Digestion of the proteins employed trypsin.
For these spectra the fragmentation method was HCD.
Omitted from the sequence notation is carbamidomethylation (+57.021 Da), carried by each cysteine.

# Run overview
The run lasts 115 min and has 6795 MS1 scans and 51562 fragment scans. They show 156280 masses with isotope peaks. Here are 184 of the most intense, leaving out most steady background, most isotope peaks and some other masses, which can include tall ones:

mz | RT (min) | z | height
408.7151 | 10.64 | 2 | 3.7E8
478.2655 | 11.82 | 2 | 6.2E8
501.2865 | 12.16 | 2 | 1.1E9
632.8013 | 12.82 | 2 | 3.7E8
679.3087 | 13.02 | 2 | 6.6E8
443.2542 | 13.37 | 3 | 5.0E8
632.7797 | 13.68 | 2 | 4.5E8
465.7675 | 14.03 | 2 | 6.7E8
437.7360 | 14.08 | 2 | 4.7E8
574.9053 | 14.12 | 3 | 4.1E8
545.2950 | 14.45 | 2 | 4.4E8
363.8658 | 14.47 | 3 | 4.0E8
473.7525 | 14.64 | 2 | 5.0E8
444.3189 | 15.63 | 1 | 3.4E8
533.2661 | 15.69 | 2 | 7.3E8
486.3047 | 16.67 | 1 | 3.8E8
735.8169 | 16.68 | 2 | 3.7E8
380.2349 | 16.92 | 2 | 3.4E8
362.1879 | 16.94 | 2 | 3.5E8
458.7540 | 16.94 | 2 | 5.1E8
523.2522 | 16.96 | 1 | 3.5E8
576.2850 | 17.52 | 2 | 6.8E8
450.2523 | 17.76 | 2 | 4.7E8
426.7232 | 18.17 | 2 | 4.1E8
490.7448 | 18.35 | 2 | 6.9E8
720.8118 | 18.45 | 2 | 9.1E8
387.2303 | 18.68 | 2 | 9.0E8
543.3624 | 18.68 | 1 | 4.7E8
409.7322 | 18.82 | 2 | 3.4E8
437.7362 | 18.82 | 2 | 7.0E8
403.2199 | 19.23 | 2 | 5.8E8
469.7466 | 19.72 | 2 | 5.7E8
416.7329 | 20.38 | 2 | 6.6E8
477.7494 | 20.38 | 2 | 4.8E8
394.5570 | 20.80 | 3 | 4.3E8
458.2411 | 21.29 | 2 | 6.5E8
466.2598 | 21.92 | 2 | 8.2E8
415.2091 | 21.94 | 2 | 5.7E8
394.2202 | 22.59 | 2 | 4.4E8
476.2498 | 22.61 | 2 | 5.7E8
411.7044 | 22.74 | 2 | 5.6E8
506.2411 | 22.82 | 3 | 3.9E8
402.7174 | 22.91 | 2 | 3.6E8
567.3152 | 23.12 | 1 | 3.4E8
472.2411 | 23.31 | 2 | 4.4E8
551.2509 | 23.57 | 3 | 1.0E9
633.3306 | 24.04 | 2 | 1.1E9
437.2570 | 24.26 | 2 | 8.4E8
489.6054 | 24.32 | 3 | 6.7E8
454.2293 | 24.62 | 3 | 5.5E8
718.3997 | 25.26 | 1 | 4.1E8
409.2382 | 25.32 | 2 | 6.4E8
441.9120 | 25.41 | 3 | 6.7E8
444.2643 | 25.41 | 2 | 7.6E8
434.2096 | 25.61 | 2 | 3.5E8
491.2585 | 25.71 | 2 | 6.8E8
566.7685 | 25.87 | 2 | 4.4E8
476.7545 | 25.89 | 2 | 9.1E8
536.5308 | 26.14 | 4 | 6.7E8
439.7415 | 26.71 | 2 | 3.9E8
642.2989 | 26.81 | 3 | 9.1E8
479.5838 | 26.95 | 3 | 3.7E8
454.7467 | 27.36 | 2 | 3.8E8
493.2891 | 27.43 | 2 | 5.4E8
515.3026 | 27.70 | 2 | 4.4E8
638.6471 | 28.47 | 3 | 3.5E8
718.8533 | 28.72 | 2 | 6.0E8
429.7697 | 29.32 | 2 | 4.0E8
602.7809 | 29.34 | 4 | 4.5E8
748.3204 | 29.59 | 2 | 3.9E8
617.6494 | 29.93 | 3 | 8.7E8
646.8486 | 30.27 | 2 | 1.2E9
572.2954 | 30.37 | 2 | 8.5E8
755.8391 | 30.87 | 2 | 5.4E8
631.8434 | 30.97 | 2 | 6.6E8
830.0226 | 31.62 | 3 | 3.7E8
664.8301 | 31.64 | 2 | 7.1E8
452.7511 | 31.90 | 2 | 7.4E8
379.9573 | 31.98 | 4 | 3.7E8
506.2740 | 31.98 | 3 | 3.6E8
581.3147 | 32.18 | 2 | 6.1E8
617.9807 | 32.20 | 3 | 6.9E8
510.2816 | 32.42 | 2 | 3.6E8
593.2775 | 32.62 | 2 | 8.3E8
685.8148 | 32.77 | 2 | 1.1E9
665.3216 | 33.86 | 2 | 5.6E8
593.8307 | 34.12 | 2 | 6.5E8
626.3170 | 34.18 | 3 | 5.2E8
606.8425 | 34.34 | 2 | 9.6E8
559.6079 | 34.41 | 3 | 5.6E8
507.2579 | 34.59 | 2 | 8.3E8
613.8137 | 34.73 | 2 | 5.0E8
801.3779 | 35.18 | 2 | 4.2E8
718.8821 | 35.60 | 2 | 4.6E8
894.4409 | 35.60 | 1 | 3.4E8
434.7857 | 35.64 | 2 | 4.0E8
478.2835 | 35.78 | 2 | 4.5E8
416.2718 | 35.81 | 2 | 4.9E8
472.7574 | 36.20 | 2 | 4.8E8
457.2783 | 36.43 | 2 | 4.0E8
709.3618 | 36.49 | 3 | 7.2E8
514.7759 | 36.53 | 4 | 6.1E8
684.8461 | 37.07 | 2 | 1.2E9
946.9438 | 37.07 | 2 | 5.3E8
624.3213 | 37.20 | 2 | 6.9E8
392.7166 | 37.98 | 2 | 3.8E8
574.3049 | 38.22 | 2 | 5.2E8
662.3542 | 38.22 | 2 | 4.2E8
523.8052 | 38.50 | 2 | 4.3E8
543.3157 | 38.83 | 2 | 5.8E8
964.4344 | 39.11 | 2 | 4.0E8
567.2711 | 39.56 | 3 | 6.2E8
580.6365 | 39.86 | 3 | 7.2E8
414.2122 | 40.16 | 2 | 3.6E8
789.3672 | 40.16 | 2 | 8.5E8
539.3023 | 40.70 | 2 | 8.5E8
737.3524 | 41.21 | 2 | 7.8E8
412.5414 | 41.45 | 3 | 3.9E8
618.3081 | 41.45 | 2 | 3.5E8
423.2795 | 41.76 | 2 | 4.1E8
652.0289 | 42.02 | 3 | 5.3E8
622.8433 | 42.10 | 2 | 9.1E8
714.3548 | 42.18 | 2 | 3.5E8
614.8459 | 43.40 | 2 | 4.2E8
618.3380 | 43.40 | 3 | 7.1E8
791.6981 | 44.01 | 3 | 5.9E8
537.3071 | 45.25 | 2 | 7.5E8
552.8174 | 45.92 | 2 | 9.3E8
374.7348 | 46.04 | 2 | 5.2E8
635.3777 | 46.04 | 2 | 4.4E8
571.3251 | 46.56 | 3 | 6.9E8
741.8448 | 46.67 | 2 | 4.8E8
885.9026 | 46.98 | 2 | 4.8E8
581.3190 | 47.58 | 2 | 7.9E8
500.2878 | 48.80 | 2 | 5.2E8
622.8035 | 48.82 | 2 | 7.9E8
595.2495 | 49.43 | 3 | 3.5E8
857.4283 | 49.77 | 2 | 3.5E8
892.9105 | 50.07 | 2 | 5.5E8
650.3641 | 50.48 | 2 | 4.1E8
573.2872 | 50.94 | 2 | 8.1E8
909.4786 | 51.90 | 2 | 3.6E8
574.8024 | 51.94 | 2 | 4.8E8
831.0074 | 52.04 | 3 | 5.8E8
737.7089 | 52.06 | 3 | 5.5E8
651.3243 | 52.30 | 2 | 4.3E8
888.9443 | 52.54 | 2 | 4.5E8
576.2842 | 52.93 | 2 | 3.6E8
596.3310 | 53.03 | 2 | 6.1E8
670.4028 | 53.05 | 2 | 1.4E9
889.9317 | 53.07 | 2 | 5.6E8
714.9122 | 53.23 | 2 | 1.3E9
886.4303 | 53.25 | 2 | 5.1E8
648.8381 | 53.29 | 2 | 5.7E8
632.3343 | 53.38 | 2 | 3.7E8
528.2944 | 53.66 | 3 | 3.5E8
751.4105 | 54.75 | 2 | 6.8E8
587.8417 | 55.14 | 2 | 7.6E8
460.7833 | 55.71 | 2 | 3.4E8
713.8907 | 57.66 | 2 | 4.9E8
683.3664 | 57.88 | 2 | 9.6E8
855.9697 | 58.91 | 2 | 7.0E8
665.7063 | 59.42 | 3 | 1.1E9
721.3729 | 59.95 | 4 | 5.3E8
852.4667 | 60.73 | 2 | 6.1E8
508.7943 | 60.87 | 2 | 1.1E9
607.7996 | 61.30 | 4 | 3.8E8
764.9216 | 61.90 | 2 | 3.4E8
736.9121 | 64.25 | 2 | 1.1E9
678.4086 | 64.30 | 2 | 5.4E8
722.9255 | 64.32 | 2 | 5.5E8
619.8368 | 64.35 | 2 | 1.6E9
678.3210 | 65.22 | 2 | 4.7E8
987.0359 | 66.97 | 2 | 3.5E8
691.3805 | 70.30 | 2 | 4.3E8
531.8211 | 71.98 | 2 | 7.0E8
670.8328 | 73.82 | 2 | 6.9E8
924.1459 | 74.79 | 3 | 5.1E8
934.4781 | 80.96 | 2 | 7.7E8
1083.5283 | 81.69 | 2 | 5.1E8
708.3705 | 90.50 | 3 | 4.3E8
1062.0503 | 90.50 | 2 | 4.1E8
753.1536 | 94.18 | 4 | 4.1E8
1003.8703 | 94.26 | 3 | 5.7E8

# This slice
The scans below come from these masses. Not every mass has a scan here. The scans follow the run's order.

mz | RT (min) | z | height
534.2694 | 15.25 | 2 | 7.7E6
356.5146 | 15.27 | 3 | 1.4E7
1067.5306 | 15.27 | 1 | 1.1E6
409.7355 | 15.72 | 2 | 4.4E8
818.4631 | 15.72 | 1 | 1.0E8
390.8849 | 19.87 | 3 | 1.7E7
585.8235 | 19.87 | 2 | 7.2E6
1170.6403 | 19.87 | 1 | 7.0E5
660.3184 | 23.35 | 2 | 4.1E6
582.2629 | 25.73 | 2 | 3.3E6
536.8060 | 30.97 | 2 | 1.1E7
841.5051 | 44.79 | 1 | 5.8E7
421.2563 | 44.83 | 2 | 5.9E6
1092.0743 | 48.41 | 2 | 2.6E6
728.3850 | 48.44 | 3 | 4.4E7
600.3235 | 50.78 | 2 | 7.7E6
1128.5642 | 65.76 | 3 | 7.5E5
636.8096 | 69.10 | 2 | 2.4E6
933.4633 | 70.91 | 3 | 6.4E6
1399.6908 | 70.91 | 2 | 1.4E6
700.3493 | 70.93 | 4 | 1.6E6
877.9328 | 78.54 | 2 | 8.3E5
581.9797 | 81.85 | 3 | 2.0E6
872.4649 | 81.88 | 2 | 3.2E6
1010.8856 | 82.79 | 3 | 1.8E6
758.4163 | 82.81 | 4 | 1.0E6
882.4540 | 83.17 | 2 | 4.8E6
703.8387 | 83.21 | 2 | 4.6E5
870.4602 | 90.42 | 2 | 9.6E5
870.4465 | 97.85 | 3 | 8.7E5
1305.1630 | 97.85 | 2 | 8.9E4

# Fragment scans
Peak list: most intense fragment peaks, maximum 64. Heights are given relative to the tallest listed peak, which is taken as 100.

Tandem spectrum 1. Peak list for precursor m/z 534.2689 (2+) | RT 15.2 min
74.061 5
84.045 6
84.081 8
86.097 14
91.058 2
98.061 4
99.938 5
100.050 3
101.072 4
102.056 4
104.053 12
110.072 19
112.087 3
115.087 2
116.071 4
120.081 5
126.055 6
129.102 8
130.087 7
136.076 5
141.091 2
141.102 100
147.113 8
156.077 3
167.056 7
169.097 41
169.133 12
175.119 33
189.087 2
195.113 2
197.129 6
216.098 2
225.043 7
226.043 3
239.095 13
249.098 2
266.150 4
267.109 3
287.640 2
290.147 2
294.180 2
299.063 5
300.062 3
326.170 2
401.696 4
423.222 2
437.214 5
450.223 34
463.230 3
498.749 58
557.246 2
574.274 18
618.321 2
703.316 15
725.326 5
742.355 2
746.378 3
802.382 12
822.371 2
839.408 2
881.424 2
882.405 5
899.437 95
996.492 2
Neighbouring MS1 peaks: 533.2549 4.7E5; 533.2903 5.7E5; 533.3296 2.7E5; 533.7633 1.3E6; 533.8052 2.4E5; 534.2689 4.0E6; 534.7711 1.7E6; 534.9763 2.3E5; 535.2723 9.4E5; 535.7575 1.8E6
Annotated peaks:
ion	m/z
y1	175.119
y2	290.147
y3	437.214
y4	574.274
y4++	287.640
y5	703.316
y6	802.382
y6++	401.696
y7	899.437
y7++	450.223
y8	996.492
y8++	498.749
b2	169.097
b3	266.150
y4-NH3	557.246
y7-H2O	881.424
y7-NH3	882.405
a2	141.102
int PV-CO	169.133
int PP	195.113
int PV	197.129
int EH-H2O	249.098
int EH	267.109
int PPV	294.180
int PVE	326.170
int PPVE	423.222
int PVEH	463.230
int PVEHFD	725.326
immonium E-H2O	84.045
immonium E	102.056
immonium H	110.072
immonium R-NH3	112.087
immonium F	120.081
Rank 1: APPVEHFDR
Probability: 0.99

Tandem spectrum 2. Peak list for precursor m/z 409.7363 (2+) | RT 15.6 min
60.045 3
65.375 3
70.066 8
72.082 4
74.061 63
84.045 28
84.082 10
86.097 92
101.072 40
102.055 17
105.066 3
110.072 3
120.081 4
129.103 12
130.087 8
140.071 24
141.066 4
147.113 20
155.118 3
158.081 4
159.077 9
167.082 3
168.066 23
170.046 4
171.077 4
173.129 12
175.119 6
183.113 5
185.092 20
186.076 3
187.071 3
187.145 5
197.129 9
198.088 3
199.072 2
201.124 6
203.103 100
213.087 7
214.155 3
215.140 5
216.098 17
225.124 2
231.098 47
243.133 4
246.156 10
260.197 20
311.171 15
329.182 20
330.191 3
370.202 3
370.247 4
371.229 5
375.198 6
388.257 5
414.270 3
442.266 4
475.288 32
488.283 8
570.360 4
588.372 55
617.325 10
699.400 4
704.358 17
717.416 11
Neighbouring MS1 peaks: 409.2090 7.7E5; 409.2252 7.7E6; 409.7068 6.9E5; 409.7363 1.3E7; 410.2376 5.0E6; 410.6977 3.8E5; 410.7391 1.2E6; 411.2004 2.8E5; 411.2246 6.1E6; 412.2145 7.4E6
Annotated peaks:
ion	m/z
y1	147.113
y2	260.197
y3	388.257
y4	475.288
y5	588.372
y6	717.416
b2	231.098
y1-H2O	129.103
y1-NH3	130.087
y3-H2O	370.247
y3-NH3	371.229
y5-H2O	570.360
y6-H2O	699.400
b2-H2O	213.087
a1	74.061
a2	203.103
int LS-CO	173.129
int LS-H2O	183.113
int SQ-H2O	198.088
int LS	201.124
int EL-CO	215.140
int SQ	216.098
int EL-H2O	225.124
int EL	243.133
int LSQ-H2O	311.171
int LSQ	329.182
int LSQI	442.266
immonium S	60.045
immonium E-H2O	84.045
immonium K-NH3	84.082
immonium L/I	86.097
immonium Q	101.072
immonium E	102.055
Rank 1: TELSQIK
Probability: 0.99

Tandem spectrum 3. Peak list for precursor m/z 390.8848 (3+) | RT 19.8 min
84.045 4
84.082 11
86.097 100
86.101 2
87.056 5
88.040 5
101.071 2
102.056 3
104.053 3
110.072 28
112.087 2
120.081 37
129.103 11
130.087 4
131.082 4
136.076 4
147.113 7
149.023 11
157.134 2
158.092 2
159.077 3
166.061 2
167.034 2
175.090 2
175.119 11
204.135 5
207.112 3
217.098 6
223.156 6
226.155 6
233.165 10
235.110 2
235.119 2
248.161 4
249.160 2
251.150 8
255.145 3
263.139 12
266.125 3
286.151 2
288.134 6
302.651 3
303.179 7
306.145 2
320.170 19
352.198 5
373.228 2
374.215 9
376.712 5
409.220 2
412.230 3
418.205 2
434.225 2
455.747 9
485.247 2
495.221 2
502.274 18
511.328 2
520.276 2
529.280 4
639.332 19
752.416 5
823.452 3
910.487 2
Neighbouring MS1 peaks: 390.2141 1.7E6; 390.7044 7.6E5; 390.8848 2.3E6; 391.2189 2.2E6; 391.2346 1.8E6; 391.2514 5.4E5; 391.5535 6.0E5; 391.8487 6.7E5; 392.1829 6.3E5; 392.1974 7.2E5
Annotated peaks:
ion	m/z
y1	175.119
y2	303.179
y3	374.215
y4	502.274
y5	639.332
y5++	320.170
y6	752.416
y6++	376.712
y7	823.452
y7++	412.230
y8	910.487
y8++	455.747
y9++	529.280
y1-NH3	158.092
y2-NH3	286.151
y4-NH3	485.247
y9-H2O++	520.276
a2	233.165
int SA-CO	131.082
int SA	159.077
int LH-CO	223.156
int LH	251.150
int HQ	266.125
int FSA-H2O	288.134
int FSA	306.145
int SALH	409.220
immonium Q-NH3	84.045
immonium L/I	86.097
immonium Q	101.071
immonium H	110.072
immonium R-NH3	112.087
immonium F	120.081
Rank 1: IFSALHQAQR
Probability: 0.99

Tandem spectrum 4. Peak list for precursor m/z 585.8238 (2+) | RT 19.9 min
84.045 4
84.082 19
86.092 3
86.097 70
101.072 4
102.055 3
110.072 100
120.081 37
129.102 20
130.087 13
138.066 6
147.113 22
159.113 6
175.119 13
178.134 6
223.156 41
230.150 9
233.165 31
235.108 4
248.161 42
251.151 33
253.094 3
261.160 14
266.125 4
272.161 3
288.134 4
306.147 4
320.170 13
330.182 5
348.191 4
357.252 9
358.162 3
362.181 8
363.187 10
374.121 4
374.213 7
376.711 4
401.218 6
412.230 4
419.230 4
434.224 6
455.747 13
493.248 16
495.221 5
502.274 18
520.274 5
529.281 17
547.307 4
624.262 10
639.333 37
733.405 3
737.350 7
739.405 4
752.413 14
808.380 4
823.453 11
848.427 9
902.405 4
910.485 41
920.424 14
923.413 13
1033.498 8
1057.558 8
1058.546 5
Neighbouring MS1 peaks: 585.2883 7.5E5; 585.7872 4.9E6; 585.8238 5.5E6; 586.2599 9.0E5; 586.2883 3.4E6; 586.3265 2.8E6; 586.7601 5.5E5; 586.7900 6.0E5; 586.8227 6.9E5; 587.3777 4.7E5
The same neutral mass as scan 3, in a different charge state and at about the same time. Recurring here: scan 3's y5++, y6, y6++, y7, y7++, y8, y8++ and y9++.
Annotated peaks:
ion	m/z
y1	175.119
y3	374.213
y4	502.274
y5	639.333
y5++	320.170
y6	752.413
y6++	376.711
y7	823.453
y7++	412.230
y8	910.485
y8++	455.747
y9	1057.558
y9++	529.281
b2	261.160
b3	348.191
b4	419.230
y9-H2O++	520.274
b3-H2O	330.182
b4-H2O	401.218
a2	233.165
int FS	235.108
int HQ	266.125
int SAL	272.161
int FSA-H2O	288.134
int FSA	306.147
immonium Q-NH3	84.045
immonium L/I	86.097
immonium Q	101.072
immonium H	110.072
immonium F	120.081
Rank 1: IFSALHQAQR
Probability: 0.99
Probable co-eluting peptide: HLEDELADTK, charge 2, m/z 585.79; its peaks: y1 147.113, y2 248.161, b2 251.151, y3 363.187, y4 434.224, b4 495.221, y5 547.307, b5 624.262, b6 737.350, b7 808.380, y8 920.424, b8 923.413

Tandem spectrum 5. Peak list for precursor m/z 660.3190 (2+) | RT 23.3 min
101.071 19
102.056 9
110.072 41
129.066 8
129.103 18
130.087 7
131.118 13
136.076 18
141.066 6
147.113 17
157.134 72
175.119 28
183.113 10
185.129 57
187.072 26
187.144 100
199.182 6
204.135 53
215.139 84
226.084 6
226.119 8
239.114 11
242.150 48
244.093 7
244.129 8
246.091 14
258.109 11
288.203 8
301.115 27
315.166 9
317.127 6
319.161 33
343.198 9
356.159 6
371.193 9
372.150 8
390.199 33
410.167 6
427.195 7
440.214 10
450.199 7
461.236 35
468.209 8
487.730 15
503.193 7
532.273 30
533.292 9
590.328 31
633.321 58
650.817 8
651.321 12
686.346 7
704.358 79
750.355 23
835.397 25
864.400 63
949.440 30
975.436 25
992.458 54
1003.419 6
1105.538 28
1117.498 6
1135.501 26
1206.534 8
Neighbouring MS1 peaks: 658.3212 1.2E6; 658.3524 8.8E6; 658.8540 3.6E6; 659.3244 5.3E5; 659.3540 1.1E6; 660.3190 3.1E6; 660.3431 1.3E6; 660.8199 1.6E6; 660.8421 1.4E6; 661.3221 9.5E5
Annotated peaks:
ion	m/z
y1	147.113
y2	204.135
y3	319.161
y4	390.199
y5	461.236
y6	532.273
y7	633.321
y8	704.358
y9	835.397
y10	949.440
y12	1135.501
y13	1206.534
b2	185.129
b3	242.150
b4	371.193
y1-H2O	129.103
y1-NH3	130.087
y8-H2O	686.346
y12-H2O	1117.498
b5-NH3	468.209
a2	157.134
a4	343.198
int AG-CO	101.071
int AG	129.066
int GE	187.072
int EN-H2O	226.084
int ATA-H2O	226.119
int EN	244.093
int ATA	244.129
int NM	246.091
int AGE	258.109
int GEN	301.115
int ATAA	315.166
int NMA	317.127
int AGEN	372.150
immonium E	102.056
Rank 1: LAGENMATAAADGK
Probability: 0.99
Probable co-eluting peptide: TLIQNCGGSTIR, charge 2, m/z 660.34; its peaks: y1 175.119, b2 215.139, y2 288.203, y6 590.328, y7 750.355, y8 864.400, y9 992.458, y10 1105.538

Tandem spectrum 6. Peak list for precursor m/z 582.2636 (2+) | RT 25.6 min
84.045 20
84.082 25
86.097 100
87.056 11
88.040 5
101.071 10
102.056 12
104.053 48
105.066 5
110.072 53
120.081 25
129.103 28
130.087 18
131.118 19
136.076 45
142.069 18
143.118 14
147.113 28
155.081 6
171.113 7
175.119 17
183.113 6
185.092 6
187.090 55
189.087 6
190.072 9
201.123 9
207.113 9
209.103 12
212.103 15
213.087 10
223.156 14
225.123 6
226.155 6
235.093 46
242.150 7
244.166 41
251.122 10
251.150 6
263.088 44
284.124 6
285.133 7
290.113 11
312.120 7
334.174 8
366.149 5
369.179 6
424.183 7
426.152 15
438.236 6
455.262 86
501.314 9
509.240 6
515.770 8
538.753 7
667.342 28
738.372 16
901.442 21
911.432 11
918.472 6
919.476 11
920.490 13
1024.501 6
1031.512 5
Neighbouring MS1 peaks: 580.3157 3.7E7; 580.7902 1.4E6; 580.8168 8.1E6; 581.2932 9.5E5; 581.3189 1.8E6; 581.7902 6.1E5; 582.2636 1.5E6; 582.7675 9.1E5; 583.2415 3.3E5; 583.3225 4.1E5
Annotated peaks:
ion	m/z
y1	147.113
y2	244.166
y4	455.262
y6	667.342
y6++	334.174
y7	738.372
y8	901.442
b2	263.088
b3	426.152
y1-H2O	129.103
y1-NH3	130.087
y2-H2O	226.155
y4-NH3	438.236
a2	235.093
int APD	284.124
int MYA	366.149
int PDPN	424.183
immonium K-NH3	84.082
immonium N	87.056
immonium D	88.040
immonium M	104.053
immonium Y	136.076
Rank 1: MMYAPDPNPK
Probability: 0.99

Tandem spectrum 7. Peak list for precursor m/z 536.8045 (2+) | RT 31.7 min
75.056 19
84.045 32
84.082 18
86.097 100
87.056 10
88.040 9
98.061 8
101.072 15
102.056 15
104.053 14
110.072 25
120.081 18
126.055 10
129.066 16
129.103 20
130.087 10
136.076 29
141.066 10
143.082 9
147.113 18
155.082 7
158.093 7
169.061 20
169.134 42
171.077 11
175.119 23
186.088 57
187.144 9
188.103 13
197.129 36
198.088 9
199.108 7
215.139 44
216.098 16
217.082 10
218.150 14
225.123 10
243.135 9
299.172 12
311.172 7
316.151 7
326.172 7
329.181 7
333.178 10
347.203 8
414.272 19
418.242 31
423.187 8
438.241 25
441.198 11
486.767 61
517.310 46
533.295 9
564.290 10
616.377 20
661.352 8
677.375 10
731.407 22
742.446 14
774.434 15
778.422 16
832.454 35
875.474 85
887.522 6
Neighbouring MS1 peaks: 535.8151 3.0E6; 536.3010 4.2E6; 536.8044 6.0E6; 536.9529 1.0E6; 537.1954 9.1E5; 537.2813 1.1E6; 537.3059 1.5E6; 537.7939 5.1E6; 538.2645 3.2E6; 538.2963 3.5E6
Annotated peaks:
ion	m/z
y1	147.113
y2	218.150
y3	333.178
y5	533.295
y6	661.352
y7	774.434
y8	887.522
b2	186.088
b3	299.172
y1-H2O	129.103
y1-NH3	130.087
y3-NH3	316.151
b2-NH3	169.061
a2	158.093
int LQS-H2O	311.172
int LQS	329.181
immonium Q-NH3	84.045
immonium K-NH3	84.082
immonium L/I	86.097
immonium D	88.040
immonium Q	101.072
Rank 1: GQLLQSIDAK
Probability: 0.99

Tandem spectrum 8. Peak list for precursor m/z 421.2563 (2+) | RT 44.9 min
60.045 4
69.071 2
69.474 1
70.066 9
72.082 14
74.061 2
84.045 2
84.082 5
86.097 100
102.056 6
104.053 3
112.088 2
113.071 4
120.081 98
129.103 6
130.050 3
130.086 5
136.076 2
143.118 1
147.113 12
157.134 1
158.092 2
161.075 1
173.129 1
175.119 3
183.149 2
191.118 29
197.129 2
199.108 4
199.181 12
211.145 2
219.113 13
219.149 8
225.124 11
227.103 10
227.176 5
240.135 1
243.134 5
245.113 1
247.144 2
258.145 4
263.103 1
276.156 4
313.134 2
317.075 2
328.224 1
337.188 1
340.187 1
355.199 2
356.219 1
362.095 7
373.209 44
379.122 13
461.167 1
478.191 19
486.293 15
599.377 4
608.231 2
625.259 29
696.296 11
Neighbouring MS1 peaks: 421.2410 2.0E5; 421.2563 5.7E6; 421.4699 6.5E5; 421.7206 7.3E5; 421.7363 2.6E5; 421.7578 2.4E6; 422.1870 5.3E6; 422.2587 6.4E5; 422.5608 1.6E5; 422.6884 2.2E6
Annotated peaks:
ion	m/z
y1	147.113
y2	276.156
y3	373.209
y4	486.293
y5	599.377
b1	130.050
b2	243.134
b3	356.219
y1-H2O	129.103
y1-NH3	130.086
y2-H2O	258.145
y3-H2O	355.199
b2-H2O	225.124
a1	102.056
a3	328.224
int IP-CO	183.149
int PE-CO	199.108
int LI-CO	199.181
int IP	211.145
int PE	227.103
int LI	227.176
int IPE	340.187
immonium S	60.045
immonium P	70.066
immonium E-H2O	84.045
immonium K-NH3	84.082
immonium L/I	86.097
Rank 1: [Acetyl]-SLIIPEK
Probability: 0.99

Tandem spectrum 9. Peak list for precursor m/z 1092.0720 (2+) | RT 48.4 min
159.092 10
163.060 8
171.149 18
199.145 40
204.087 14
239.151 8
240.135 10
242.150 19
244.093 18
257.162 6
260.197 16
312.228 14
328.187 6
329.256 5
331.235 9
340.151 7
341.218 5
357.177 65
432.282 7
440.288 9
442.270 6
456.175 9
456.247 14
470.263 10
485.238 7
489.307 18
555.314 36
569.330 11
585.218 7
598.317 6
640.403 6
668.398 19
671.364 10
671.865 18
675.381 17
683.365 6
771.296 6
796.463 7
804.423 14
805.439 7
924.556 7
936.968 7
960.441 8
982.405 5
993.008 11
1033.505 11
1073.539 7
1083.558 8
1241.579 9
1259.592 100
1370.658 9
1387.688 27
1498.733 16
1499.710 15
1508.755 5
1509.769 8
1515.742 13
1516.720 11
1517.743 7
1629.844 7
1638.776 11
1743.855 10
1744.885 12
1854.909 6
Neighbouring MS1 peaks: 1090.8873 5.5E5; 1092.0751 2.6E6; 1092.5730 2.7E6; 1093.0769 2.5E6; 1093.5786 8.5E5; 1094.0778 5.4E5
Annotated peaks:
ion	m/z
y2	260.197
y3	331.235
y4	432.282
y5	489.307
y6	675.381
y7	804.423
y9	1033.505
y11	1259.592
y12	1387.688
y13	1515.742
y15	1743.855
y17++	993.008
b2	199.145
b3	312.228
b4	440.288
b5	555.314
b6	668.398
b7	796.463
b8	924.556
b13	1508.755
y11-H2O	1241.579
y12-NH3	1370.658
y13-NH3	1498.733
y16-NH3	1854.909
a2	171.149
a6	640.403
precursor-NH3++	1083.558
int LQ	242.150
int QD	244.093
int QK	257.162
int VLQ	341.218
int LQD	357.177
int PEND	456.175
int VLQD	456.247
int LQDI	470.263
int QDIQ	485.238
int PENDE	585.218
int PENDEW	771.296
immonium W	159.092
b13 M+1	1509.769
Rank 1: VVLQDIQKPENDEWGTALK
Probability: 0.99

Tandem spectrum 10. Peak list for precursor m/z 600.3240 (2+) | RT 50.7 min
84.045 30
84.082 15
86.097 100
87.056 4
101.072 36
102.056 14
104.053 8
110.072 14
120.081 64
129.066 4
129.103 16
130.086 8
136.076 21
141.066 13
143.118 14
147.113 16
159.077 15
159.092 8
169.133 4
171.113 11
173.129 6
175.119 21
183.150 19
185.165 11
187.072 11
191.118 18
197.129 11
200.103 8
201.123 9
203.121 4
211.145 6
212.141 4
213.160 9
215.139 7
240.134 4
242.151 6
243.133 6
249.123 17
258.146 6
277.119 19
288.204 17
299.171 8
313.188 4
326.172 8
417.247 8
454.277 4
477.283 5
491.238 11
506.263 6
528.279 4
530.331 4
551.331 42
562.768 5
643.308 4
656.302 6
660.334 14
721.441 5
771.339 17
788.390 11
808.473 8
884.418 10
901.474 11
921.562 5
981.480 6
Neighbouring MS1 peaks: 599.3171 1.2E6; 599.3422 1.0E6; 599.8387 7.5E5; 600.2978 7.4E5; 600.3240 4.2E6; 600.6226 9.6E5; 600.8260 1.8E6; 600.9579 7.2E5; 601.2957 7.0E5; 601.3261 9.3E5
Annotated peaks:
ion	m/z
y1	175.119
y2	288.204
y3	417.247
y5	660.334
y6	788.390
y7	901.474
b2	171.113
b3	299.171
y4-H2O	528.279
y5-NH3	643.308
y8-H2O++	506.263
a2	143.118
int AQL	313.188
immonium E-H2O	84.045
immonium L/I	86.097
immonium N	87.056
immonium Q	101.072
immonium E	102.056
Rank 1: VAQLQNEEIR
Probability: 0.99

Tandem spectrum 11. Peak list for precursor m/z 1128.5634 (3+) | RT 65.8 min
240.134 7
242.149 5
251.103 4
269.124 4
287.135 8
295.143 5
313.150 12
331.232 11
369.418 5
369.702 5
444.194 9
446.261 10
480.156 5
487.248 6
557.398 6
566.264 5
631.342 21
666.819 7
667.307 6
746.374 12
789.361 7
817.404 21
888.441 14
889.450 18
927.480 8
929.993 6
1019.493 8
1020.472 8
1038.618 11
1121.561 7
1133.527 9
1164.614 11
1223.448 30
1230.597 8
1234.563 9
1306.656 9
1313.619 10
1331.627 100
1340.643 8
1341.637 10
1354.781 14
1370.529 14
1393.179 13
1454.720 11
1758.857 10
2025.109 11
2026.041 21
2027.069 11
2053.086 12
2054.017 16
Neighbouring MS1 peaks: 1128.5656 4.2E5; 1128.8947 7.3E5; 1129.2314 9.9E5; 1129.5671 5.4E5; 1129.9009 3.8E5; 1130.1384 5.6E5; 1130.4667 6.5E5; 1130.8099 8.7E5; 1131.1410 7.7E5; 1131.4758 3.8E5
Annotated peaks:
ion	m/z
y3	331.232
y4	446.261
y6	631.342
y7	746.374
y8	817.404
y9	888.441
y10	1019.493
y11	1133.527
y12	1234.563
y13	1331.627
b5	487.248
b10	1164.614
y13-H2O	1313.619
b3-H2O	240.134
int QL	242.149
int YS	251.103
int GTQ-H2O	269.124
int GTQ	287.135
int FF	295.143
int PTN	313.150
int PTNM	444.194
Rank 1: SIGTQLFFNRPNIYSSNLPTNMAADNADLAK
Probability: 0.90

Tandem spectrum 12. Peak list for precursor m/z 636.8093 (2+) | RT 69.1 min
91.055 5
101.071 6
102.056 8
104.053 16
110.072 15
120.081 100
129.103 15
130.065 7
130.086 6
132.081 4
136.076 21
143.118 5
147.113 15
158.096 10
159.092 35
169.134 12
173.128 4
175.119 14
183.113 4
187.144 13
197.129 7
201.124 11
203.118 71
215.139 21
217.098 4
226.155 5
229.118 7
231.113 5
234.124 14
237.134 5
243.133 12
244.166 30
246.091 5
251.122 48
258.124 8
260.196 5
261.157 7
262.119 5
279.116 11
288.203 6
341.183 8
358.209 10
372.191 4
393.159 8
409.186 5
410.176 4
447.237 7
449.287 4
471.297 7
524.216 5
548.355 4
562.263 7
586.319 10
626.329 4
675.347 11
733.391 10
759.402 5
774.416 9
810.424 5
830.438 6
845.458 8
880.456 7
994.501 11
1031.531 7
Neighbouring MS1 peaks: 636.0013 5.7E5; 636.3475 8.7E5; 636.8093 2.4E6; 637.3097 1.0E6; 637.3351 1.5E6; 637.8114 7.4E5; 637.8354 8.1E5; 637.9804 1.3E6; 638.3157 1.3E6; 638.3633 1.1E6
Annotated peaks:
ion	m/z
y1	147.113
y2	244.166
y3	358.209
y4	471.297
y5	586.319
y6	733.391
y7	880.456
y8	994.501
b2	279.116
b3	393.159
y1-H2O	129.103
y1-NH3	130.086
y2-H2O	226.155
y3-NH3	341.183
a2	251.122
int NFF	409.186
int NFFD	524.216
immonium M	104.053
immonium F	120.081
Rank 1: FMNFFDLNPK
Probability: 0.99
Probable co-eluting peptide: LEWAVLDWNK, charge 2, m/z 637.33; its peaks: b2 243.133, y2 261.157, y3 447.237, y4 562.263, y5 675.347, y6 774.416, y7 845.458, y8 1031.531

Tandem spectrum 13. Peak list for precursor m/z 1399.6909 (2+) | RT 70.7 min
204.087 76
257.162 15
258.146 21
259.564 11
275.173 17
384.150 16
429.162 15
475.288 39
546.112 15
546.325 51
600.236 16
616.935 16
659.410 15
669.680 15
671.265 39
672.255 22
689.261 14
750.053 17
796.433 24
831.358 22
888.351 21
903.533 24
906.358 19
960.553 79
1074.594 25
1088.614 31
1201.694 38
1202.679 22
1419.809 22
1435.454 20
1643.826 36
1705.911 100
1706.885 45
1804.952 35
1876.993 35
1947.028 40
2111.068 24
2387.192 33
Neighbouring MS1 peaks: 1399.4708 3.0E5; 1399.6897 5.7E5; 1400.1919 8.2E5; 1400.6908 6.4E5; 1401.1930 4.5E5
Annotated peaks:
ion	m/z
y2	275.173
y4	475.288
y5	546.325
y6	659.410
y8	903.533
y9	960.553
y10	1088.614
y11	1201.694
y13	1419.809
y16	1705.911
y17	1804.952
y19	1947.028
y2-H2O	257.162
y2-NH3	258.146
b4-H2O	384.150
b7-H2O	671.265
b7-NH3	672.255
b9-NH3	906.358
Rank 1: NGTETDAYAAVGDNAFLQGPFIATVQK
Probability: 0.99

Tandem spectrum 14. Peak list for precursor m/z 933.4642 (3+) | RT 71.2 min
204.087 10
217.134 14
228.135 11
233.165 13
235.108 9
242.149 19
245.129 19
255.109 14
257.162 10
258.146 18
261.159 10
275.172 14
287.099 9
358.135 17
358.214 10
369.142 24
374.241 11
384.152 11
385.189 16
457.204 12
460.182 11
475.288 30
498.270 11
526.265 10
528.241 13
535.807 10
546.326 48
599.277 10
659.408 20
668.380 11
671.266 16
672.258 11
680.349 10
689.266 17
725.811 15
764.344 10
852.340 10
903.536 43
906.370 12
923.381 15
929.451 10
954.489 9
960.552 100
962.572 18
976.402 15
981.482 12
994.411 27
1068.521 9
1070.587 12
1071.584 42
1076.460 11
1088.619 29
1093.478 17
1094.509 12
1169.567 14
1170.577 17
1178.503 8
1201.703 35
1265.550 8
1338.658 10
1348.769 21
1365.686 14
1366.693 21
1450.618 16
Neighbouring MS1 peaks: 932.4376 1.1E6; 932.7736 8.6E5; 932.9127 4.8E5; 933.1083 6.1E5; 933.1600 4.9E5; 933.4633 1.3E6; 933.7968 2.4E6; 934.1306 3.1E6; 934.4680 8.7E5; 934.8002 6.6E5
The same neutral mass as scan 13, in a different charge state. The peaks in common include that scan's y2, y4, y5, y6, y8, y9, y10 and y11.
Annotated peaks:
ion	m/z
y2	275.172
y3	374.241
y4	475.288
y5	546.326
y6	659.408
y8	903.536
y9	960.552
y10	1088.619
y11	1201.703
y12	1348.769
b7	689.266
b8	852.340
b9	923.381
b10	994.411
b11	1093.478
b13	1265.550
b15	1450.618
y2-H2O	257.162
y2-NH3	258.146
y10-H2O	1070.587
y10-NH3	1071.584
y10-H2O++	535.807
b3-H2O	255.109
b4-H2O	384.152
b7-H2O	671.266
b7-NH3	672.258
b10-H2O	976.402
b11-NH3	1076.460
a3	245.129
int VQ	228.135
int FL-CO	233.165
int AY	235.108
int LQ	242.149
int FL	261.159
int GDN	287.099
int GDNA	358.135
int PFI	358.214
Rank 1: NGTETDAYAAVGDNAFLQGPFIATVQK
Probability: 0.99

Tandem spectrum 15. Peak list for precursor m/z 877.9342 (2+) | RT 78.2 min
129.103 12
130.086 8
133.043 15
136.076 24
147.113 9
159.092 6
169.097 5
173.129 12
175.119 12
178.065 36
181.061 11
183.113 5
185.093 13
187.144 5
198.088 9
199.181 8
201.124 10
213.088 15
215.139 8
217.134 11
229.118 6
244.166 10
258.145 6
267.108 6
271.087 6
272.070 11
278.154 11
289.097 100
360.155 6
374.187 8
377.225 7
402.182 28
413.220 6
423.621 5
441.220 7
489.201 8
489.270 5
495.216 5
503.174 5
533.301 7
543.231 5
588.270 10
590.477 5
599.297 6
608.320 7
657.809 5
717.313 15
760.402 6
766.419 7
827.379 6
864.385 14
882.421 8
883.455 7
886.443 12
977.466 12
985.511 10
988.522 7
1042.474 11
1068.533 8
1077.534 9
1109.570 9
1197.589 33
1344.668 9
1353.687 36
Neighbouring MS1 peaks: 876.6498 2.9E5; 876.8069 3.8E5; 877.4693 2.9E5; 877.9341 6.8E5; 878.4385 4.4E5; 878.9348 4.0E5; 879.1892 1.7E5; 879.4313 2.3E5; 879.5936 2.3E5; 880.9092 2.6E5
Annotated peaks:
ion	m/z
y1	147.113
y2	278.154
y3	377.225
y6	766.419
y9	1109.570
y11	1353.687
b2	289.097
b3	402.182
y1-H2O	129.103
y1-NH3	130.086
b2-H2O	271.087
b2-NH3	272.070
a1	133.043
a3	374.187
int PFD	360.155
int PFDE	489.201
int VEFL	489.270
int PFDEV	588.270
int PFDEVE	717.313
Rank 1: CQIPFDEVEFLVMK
Probability: 0.99

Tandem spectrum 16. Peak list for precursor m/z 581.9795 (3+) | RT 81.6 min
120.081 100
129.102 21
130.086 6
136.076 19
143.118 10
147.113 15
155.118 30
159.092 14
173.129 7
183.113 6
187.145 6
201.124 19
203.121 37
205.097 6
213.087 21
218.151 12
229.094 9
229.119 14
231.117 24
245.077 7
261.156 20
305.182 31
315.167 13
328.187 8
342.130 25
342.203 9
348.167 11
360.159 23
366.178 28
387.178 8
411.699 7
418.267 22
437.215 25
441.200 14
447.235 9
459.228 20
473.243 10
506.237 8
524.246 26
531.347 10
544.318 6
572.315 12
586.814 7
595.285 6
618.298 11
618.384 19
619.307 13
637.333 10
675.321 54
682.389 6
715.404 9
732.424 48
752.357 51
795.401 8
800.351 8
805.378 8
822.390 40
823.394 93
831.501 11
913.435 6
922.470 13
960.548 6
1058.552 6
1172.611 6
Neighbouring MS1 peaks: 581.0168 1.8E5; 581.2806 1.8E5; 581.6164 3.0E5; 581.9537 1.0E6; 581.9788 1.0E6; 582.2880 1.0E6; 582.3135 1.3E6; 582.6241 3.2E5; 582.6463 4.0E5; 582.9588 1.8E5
Annotated peaks:
ion	m/z
y1	147.113
y2	218.151
y3	305.182
y4	418.267
y5	531.347
y6	618.384
y7	732.424
y8	831.501
y9	960.548
y11	1172.611
y11++	586.814
b2	231.117
b4	459.228
b5	572.315
b8	913.435
y1-H2O	129.102
y1-NH3	130.086
y2-NH3	201.124
y7-NH3	715.404
y10-NH3	1058.552
a2	203.121
a5	544.318
int NSL	315.167
int PDE	342.130
int LDL	342.203
int MLD	360.159
int DLPD	441.200
int MLDL	473.243
Rank 1: VMLDLPDEVNSLLSAK
Probability: 0.99
Probable co-eluting peptide: DLHASLDAVFGGNWNK, charge 3, m/z 581.95; its peaks: b2 229.119, y2 261.156, b3 366.178, b4 437.215, y3 447.235, b5 524.246, y5 618.298, b6 637.333, y6 675.321, b7 752.357, y7 822.390, b8 823.394, b9 922.470

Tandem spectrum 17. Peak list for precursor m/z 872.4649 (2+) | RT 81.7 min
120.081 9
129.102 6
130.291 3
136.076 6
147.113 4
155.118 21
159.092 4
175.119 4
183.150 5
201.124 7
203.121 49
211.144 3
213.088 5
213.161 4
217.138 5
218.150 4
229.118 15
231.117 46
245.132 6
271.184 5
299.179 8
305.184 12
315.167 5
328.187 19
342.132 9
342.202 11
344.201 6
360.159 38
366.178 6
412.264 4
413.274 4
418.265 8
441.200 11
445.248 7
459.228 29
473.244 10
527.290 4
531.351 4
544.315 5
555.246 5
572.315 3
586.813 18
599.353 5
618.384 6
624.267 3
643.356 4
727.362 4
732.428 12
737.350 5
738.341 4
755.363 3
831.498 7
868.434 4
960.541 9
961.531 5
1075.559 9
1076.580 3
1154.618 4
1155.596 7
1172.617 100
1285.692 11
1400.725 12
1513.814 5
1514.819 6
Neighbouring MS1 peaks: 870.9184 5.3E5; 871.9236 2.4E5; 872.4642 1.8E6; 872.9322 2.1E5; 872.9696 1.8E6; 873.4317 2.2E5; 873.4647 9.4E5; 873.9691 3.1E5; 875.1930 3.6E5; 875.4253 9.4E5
The same neutral mass as scan 16, at another charge and at about the same time. The peaks in common include that scan's y4, y5, y6, y7, y8, y9, y11 and y11++.
Annotated peaks:
ion	m/z
y1	147.113
y2	218.150
y3	305.184
y4	418.265
y5	531.351
y6	618.384
y7	732.428
y8	831.498
y9	960.541
y10	1075.559
y11	1172.617
y11++	586.813
y12	1285.692
y12++	643.356
y13	1400.725
y14	1513.814
b2	231.117
b3	344.201
b4	459.228
b5	572.315
y1-H2O	129.102
y2-NH3	201.124
y11-H2O	1154.618
y11-NH3	1155.596
a2	203.121
a5	544.315
int LP-CO	183.150
int LP	211.144
int PD	213.088
int ML-CO	217.138
int LD	229.118
int ML	245.132
int NSL	315.167
int PDE	342.132
int LDL	342.202
int MLD	360.159
int DLPD	441.200
int MLDL	473.244
int PDEVN	555.246
y14 M+1	1514.819
Rank 1: VMLDLPDEVNSLLSAK
Probability: 0.99

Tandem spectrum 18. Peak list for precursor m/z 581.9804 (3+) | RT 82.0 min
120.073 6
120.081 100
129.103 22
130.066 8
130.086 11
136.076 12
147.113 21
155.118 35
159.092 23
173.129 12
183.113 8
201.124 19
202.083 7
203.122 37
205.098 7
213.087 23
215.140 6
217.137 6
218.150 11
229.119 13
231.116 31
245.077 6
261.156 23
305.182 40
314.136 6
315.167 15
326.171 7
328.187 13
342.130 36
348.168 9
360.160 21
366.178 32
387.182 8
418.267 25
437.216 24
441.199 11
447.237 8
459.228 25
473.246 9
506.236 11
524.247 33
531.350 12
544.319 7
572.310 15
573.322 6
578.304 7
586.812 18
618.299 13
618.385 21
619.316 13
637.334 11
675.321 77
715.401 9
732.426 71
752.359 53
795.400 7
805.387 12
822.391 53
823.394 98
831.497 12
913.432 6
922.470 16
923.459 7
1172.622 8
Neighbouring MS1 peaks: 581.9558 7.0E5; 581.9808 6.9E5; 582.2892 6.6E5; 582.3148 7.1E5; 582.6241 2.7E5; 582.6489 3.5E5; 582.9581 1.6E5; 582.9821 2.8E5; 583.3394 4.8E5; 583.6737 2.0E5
The same precursor as scan 16 and at about the same time. Shared peaks include scan 16's y3, y4, y5, y6, y7, y8, y11 and y11++.
Annotated peaks:
ion	m/z
y1	147.113
y2	218.150
y3	305.182
y4	418.267
y5	531.350
y6	618.385
y7	732.426
y8	831.497
y11	1172.622
y11++	586.812
b2	231.116
b4	459.228
b5	572.310
b8	913.432
y1-H2O	129.103
y1-NH3	130.086
y2-NH3	201.124
y7-NH3	715.401
y11-NH3++	578.304
a2	203.122
a5	544.319
int NSL	315.167
int DLP	326.171
int PDE	342.130
int MLD	360.160
int DLPD	441.199
int MLDL	473.246
Rank 1: VMLDLPDEVNSLLSAK
Probability: 0.99
Probable co-eluting peptide: DLHASLDAVFGGNWNK, charge 3, m/z 581.96; its peaks: b2 229.119, y2 261.156, b3 366.178, b4 437.216, y3 447.237, b5 524.247, y5 618.299, b6 637.334, y6 675.321, b7 752.359, y7 822.391, b8 823.394, b9 922.470

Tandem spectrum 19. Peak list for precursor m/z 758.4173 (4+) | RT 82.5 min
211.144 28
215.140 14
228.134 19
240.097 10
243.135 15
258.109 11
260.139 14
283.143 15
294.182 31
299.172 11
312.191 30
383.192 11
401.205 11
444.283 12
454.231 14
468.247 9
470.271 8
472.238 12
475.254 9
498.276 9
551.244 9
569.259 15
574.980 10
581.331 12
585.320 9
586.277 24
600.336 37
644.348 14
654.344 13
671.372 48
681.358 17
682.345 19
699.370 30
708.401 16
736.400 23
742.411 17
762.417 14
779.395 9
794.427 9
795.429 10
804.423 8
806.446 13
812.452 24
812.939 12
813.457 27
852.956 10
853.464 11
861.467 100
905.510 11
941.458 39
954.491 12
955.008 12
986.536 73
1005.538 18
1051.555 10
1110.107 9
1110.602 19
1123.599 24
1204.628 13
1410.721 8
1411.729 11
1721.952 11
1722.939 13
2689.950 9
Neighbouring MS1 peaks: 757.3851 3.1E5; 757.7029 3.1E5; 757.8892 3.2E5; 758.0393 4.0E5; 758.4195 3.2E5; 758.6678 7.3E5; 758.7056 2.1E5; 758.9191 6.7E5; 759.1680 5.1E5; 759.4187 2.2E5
Annotated peaks:
ion	m/z
y4	475.254
y6	671.372
y7	742.411
y9	986.536
y10	1123.599
y13	1410.721
y14++	762.417
y15++	812.939
y16	1721.952
y16++	861.467
y17++	954.491
y20++	1110.107
b2	228.134
b3	299.172
b6	586.277
b7	699.370
b8	812.452
y6-NH3	654.344
y15-NH3++	804.423
y16-NH3++	852.956
b6-NH3	569.259
b7-H2O	681.358
b7-NH3	682.345
b8-NH3	795.429
int IP	211.144
int IT	215.140
int EQ-H2O	240.097
int EL	243.135
int EQ	258.109
int PIT-H2O	294.182
int PIT	312.191
int SAEL	401.205
int PVEQ	454.231
int PITW	498.276
y16-NH3++ M+1	853.464
y20++ M+1	1110.602
y13 M+1	1411.729
Rank 1: LNASAELIPITWPTLSSIHPFAPVEQAK
Probability: 0.99

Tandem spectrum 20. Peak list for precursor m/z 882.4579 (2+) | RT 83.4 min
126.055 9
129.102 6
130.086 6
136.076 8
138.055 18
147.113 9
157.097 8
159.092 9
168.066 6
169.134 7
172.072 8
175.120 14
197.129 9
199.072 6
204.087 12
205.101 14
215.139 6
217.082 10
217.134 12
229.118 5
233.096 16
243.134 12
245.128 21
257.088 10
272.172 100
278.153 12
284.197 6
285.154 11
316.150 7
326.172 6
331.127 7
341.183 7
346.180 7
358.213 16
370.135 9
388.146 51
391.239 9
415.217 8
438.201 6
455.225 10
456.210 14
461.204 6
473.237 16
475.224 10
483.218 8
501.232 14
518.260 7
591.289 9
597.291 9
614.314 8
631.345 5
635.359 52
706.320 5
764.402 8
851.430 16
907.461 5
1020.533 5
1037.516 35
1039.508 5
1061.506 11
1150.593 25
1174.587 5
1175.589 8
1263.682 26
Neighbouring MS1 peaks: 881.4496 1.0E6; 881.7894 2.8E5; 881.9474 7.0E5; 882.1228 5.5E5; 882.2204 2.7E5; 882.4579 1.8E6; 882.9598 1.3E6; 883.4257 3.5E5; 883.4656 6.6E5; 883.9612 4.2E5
Annotated peaks:
ion	m/z
y1	147.113
y2	278.153
y3	391.239
y5	635.359
y6	764.402
y7	851.430
y8	1037.516
y9	1150.593
y10	1263.682
b2	217.082
b3	331.127
b4	388.146
b5	501.232
b6	614.314
y1-H2O	129.102
y1-NH3	130.086
b2-H2O	199.072
b4-H2O	370.135
b5-H2O	483.218
b6-NH3	597.291
a5	473.237
int GIL	284.197
int NGI	285.154
int PFI	358.213
int SEPF	461.204
immonium W	159.092
Rank 1: DTNGILIWSEPFIMK
Probability: 0.99
Probable co-eluting peptide: TMLELINQLDGFDPR, charge 2, m/z 881.45; its peaks: y1 175.120, b2 233.096, y2 272.172, b3 346.180, b4 475.224, y5 591.289, y6 706.320, y9 1061.506, y10 1174.587

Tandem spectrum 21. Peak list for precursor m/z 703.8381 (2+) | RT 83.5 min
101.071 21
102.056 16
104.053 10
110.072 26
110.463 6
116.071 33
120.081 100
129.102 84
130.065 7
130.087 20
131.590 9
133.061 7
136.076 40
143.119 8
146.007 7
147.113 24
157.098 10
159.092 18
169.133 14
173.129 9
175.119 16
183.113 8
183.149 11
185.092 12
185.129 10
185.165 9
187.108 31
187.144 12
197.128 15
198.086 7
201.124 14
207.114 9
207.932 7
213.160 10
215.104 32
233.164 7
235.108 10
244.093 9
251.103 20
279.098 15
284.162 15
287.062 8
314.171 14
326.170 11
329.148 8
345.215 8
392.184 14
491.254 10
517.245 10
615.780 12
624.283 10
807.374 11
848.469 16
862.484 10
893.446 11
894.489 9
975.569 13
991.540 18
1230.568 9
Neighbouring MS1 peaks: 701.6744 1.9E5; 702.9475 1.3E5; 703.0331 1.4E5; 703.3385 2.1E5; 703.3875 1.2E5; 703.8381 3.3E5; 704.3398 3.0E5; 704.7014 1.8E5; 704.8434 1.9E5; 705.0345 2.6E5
Annotated peaks: -
Rank 1: unknown

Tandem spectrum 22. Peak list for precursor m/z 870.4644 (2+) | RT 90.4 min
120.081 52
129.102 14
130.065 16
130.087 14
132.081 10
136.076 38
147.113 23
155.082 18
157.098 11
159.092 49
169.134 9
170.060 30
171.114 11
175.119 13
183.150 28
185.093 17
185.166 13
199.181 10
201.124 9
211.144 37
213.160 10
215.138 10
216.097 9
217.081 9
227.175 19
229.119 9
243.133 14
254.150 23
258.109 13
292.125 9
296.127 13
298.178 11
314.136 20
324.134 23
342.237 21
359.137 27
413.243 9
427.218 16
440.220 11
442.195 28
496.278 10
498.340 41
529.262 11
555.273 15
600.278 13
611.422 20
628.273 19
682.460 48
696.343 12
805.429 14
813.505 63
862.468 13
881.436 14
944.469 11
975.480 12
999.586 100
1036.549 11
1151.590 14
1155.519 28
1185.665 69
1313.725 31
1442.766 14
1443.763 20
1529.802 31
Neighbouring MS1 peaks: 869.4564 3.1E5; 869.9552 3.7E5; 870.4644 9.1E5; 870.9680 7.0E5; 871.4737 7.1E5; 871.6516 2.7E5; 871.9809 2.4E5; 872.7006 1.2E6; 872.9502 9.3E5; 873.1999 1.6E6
Annotated peaks:
ion	m/z
y3	342.237
y4	498.340
y5	611.422
y6	682.460
y7	813.505
y8	999.586
y9	1185.665
y10	1313.725
y11	1442.766
y12	1529.802
b2	211.144
b3	298.178
b4	427.218
b5	555.273
y2-H2O	227.175
y13-NH3++	805.429
a2	183.150
int PS-CO	157.098
int PS	185.093
int SE	217.081
int EQ	258.109
int PSE-H2O	296.127
int PSE	314.136
int PSEQ	442.195
int PSEQW	628.273
immonium W	159.092
y11 M+1	1443.763
Rank 1: LPSEQWWMALRPLL
Probability: 0.90

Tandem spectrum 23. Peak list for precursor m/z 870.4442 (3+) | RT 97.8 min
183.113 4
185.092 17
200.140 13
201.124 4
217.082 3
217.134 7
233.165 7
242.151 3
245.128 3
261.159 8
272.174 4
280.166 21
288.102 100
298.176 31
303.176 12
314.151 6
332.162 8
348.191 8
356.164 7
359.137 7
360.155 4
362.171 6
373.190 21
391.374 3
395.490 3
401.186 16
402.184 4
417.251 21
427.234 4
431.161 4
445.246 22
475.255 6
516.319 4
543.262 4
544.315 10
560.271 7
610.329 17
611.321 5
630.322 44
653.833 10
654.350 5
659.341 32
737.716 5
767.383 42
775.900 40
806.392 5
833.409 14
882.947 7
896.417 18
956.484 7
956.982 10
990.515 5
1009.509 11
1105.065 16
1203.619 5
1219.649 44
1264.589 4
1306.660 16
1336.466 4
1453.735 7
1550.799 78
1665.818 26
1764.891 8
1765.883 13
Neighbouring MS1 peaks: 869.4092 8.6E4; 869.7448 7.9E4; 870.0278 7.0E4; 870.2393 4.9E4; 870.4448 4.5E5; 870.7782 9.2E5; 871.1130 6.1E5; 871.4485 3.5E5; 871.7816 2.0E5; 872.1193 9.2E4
Annotated peaks:
ion	m/z
y2	303.176
y5	630.322
y6	767.383
y7	896.417
y8	1009.509
y10	1219.649
y10++	610.329
y11	1306.660
y11++	653.833
y12	1453.735
y13	1550.799
y13++	775.900
y14	1665.818
y14++	833.409
y15	1764.891
y15++	882.947
y16++	956.484
y19++	1105.065
b2	288.102
b3	401.186
b17++	990.515
a3	373.190
int SL-H2O	183.113
int PS	185.092
int SL	201.124
int PF-CO	217.134
int LF-CO	233.165
int PF	245.128
int LF	261.159
int IPS-H2O	280.166
int IPS	298.176
int PFS-H2O	314.151
int PFS	332.162
int SLF	348.191
int DPF	360.155
int FVD	362.171
int PSLF	445.246
int LFVD	475.255
int PSLFV	544.315
int PSLFVD	659.341
y16++ M+1	956.982
y15 M+1	1765.883
Rank 1: [Acetyl]-MNIPSLFVDPFSPLLEHPTEQR
Probability: 0.99

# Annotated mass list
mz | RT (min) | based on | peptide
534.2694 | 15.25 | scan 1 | APPVEHFDR
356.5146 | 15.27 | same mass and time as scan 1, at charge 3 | APPVEHFDR
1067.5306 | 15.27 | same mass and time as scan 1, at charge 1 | APPVEHFDR
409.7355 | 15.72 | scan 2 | TELSQIK
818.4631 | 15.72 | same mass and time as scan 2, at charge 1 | TELSQIK
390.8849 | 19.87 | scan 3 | IFSALHQAQR
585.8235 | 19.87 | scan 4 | IFSALHQAQR
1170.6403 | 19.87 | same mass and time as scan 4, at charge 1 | IFSALHQAQR
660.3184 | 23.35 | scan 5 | LAGENMATAAADGK
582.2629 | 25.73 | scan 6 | MMYAPDPNPK
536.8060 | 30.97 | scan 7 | GQLLQSIDAK
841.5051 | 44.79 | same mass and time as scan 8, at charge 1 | [Acetyl]-SLIIPEK
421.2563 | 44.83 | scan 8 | [Acetyl]-SLIIPEK
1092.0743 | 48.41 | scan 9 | VVLQDIQKPENDEWGTALK
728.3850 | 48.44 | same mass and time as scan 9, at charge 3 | VVLQDIQKPENDEWGTALK
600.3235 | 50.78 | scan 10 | VAQLQNEEIR
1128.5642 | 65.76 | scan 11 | SIGTQLFFNRPNIYSSNLPTNMAADNADLAK
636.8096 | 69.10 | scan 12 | FMNFFDLNPK
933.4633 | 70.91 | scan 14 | NGTETDAYAAVGDNAFLQGPFIATVQK
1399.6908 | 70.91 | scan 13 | NGTETDAYAAVGDNAFLQGPFIATVQK
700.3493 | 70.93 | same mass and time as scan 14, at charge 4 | NGTETDAYAAVGDNAFLQGPFIATVQK
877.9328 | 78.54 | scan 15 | CQIPFDEVEFLVMK
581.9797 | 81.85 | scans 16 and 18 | VMLDLPDEVNSLLSAK
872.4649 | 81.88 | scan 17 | VMLDLPDEVNSLLSAK
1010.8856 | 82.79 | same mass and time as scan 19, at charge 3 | LNASAELIPITWPTLSSIHPFAPVEQAK
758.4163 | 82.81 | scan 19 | LNASAELIPITWPTLSSIHPFAPVEQAK
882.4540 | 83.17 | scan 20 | DTNGILIWSEPFIMK
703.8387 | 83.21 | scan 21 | not assigned
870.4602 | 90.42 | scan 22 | LPSEQWWMALRPLL
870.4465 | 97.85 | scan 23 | [Acetyl]-MNIPSLFVDPFSPLLEHPTEQR
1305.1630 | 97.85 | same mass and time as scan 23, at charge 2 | [Acetyl]-MNIPSLFVDPFSPLLEHPTEQR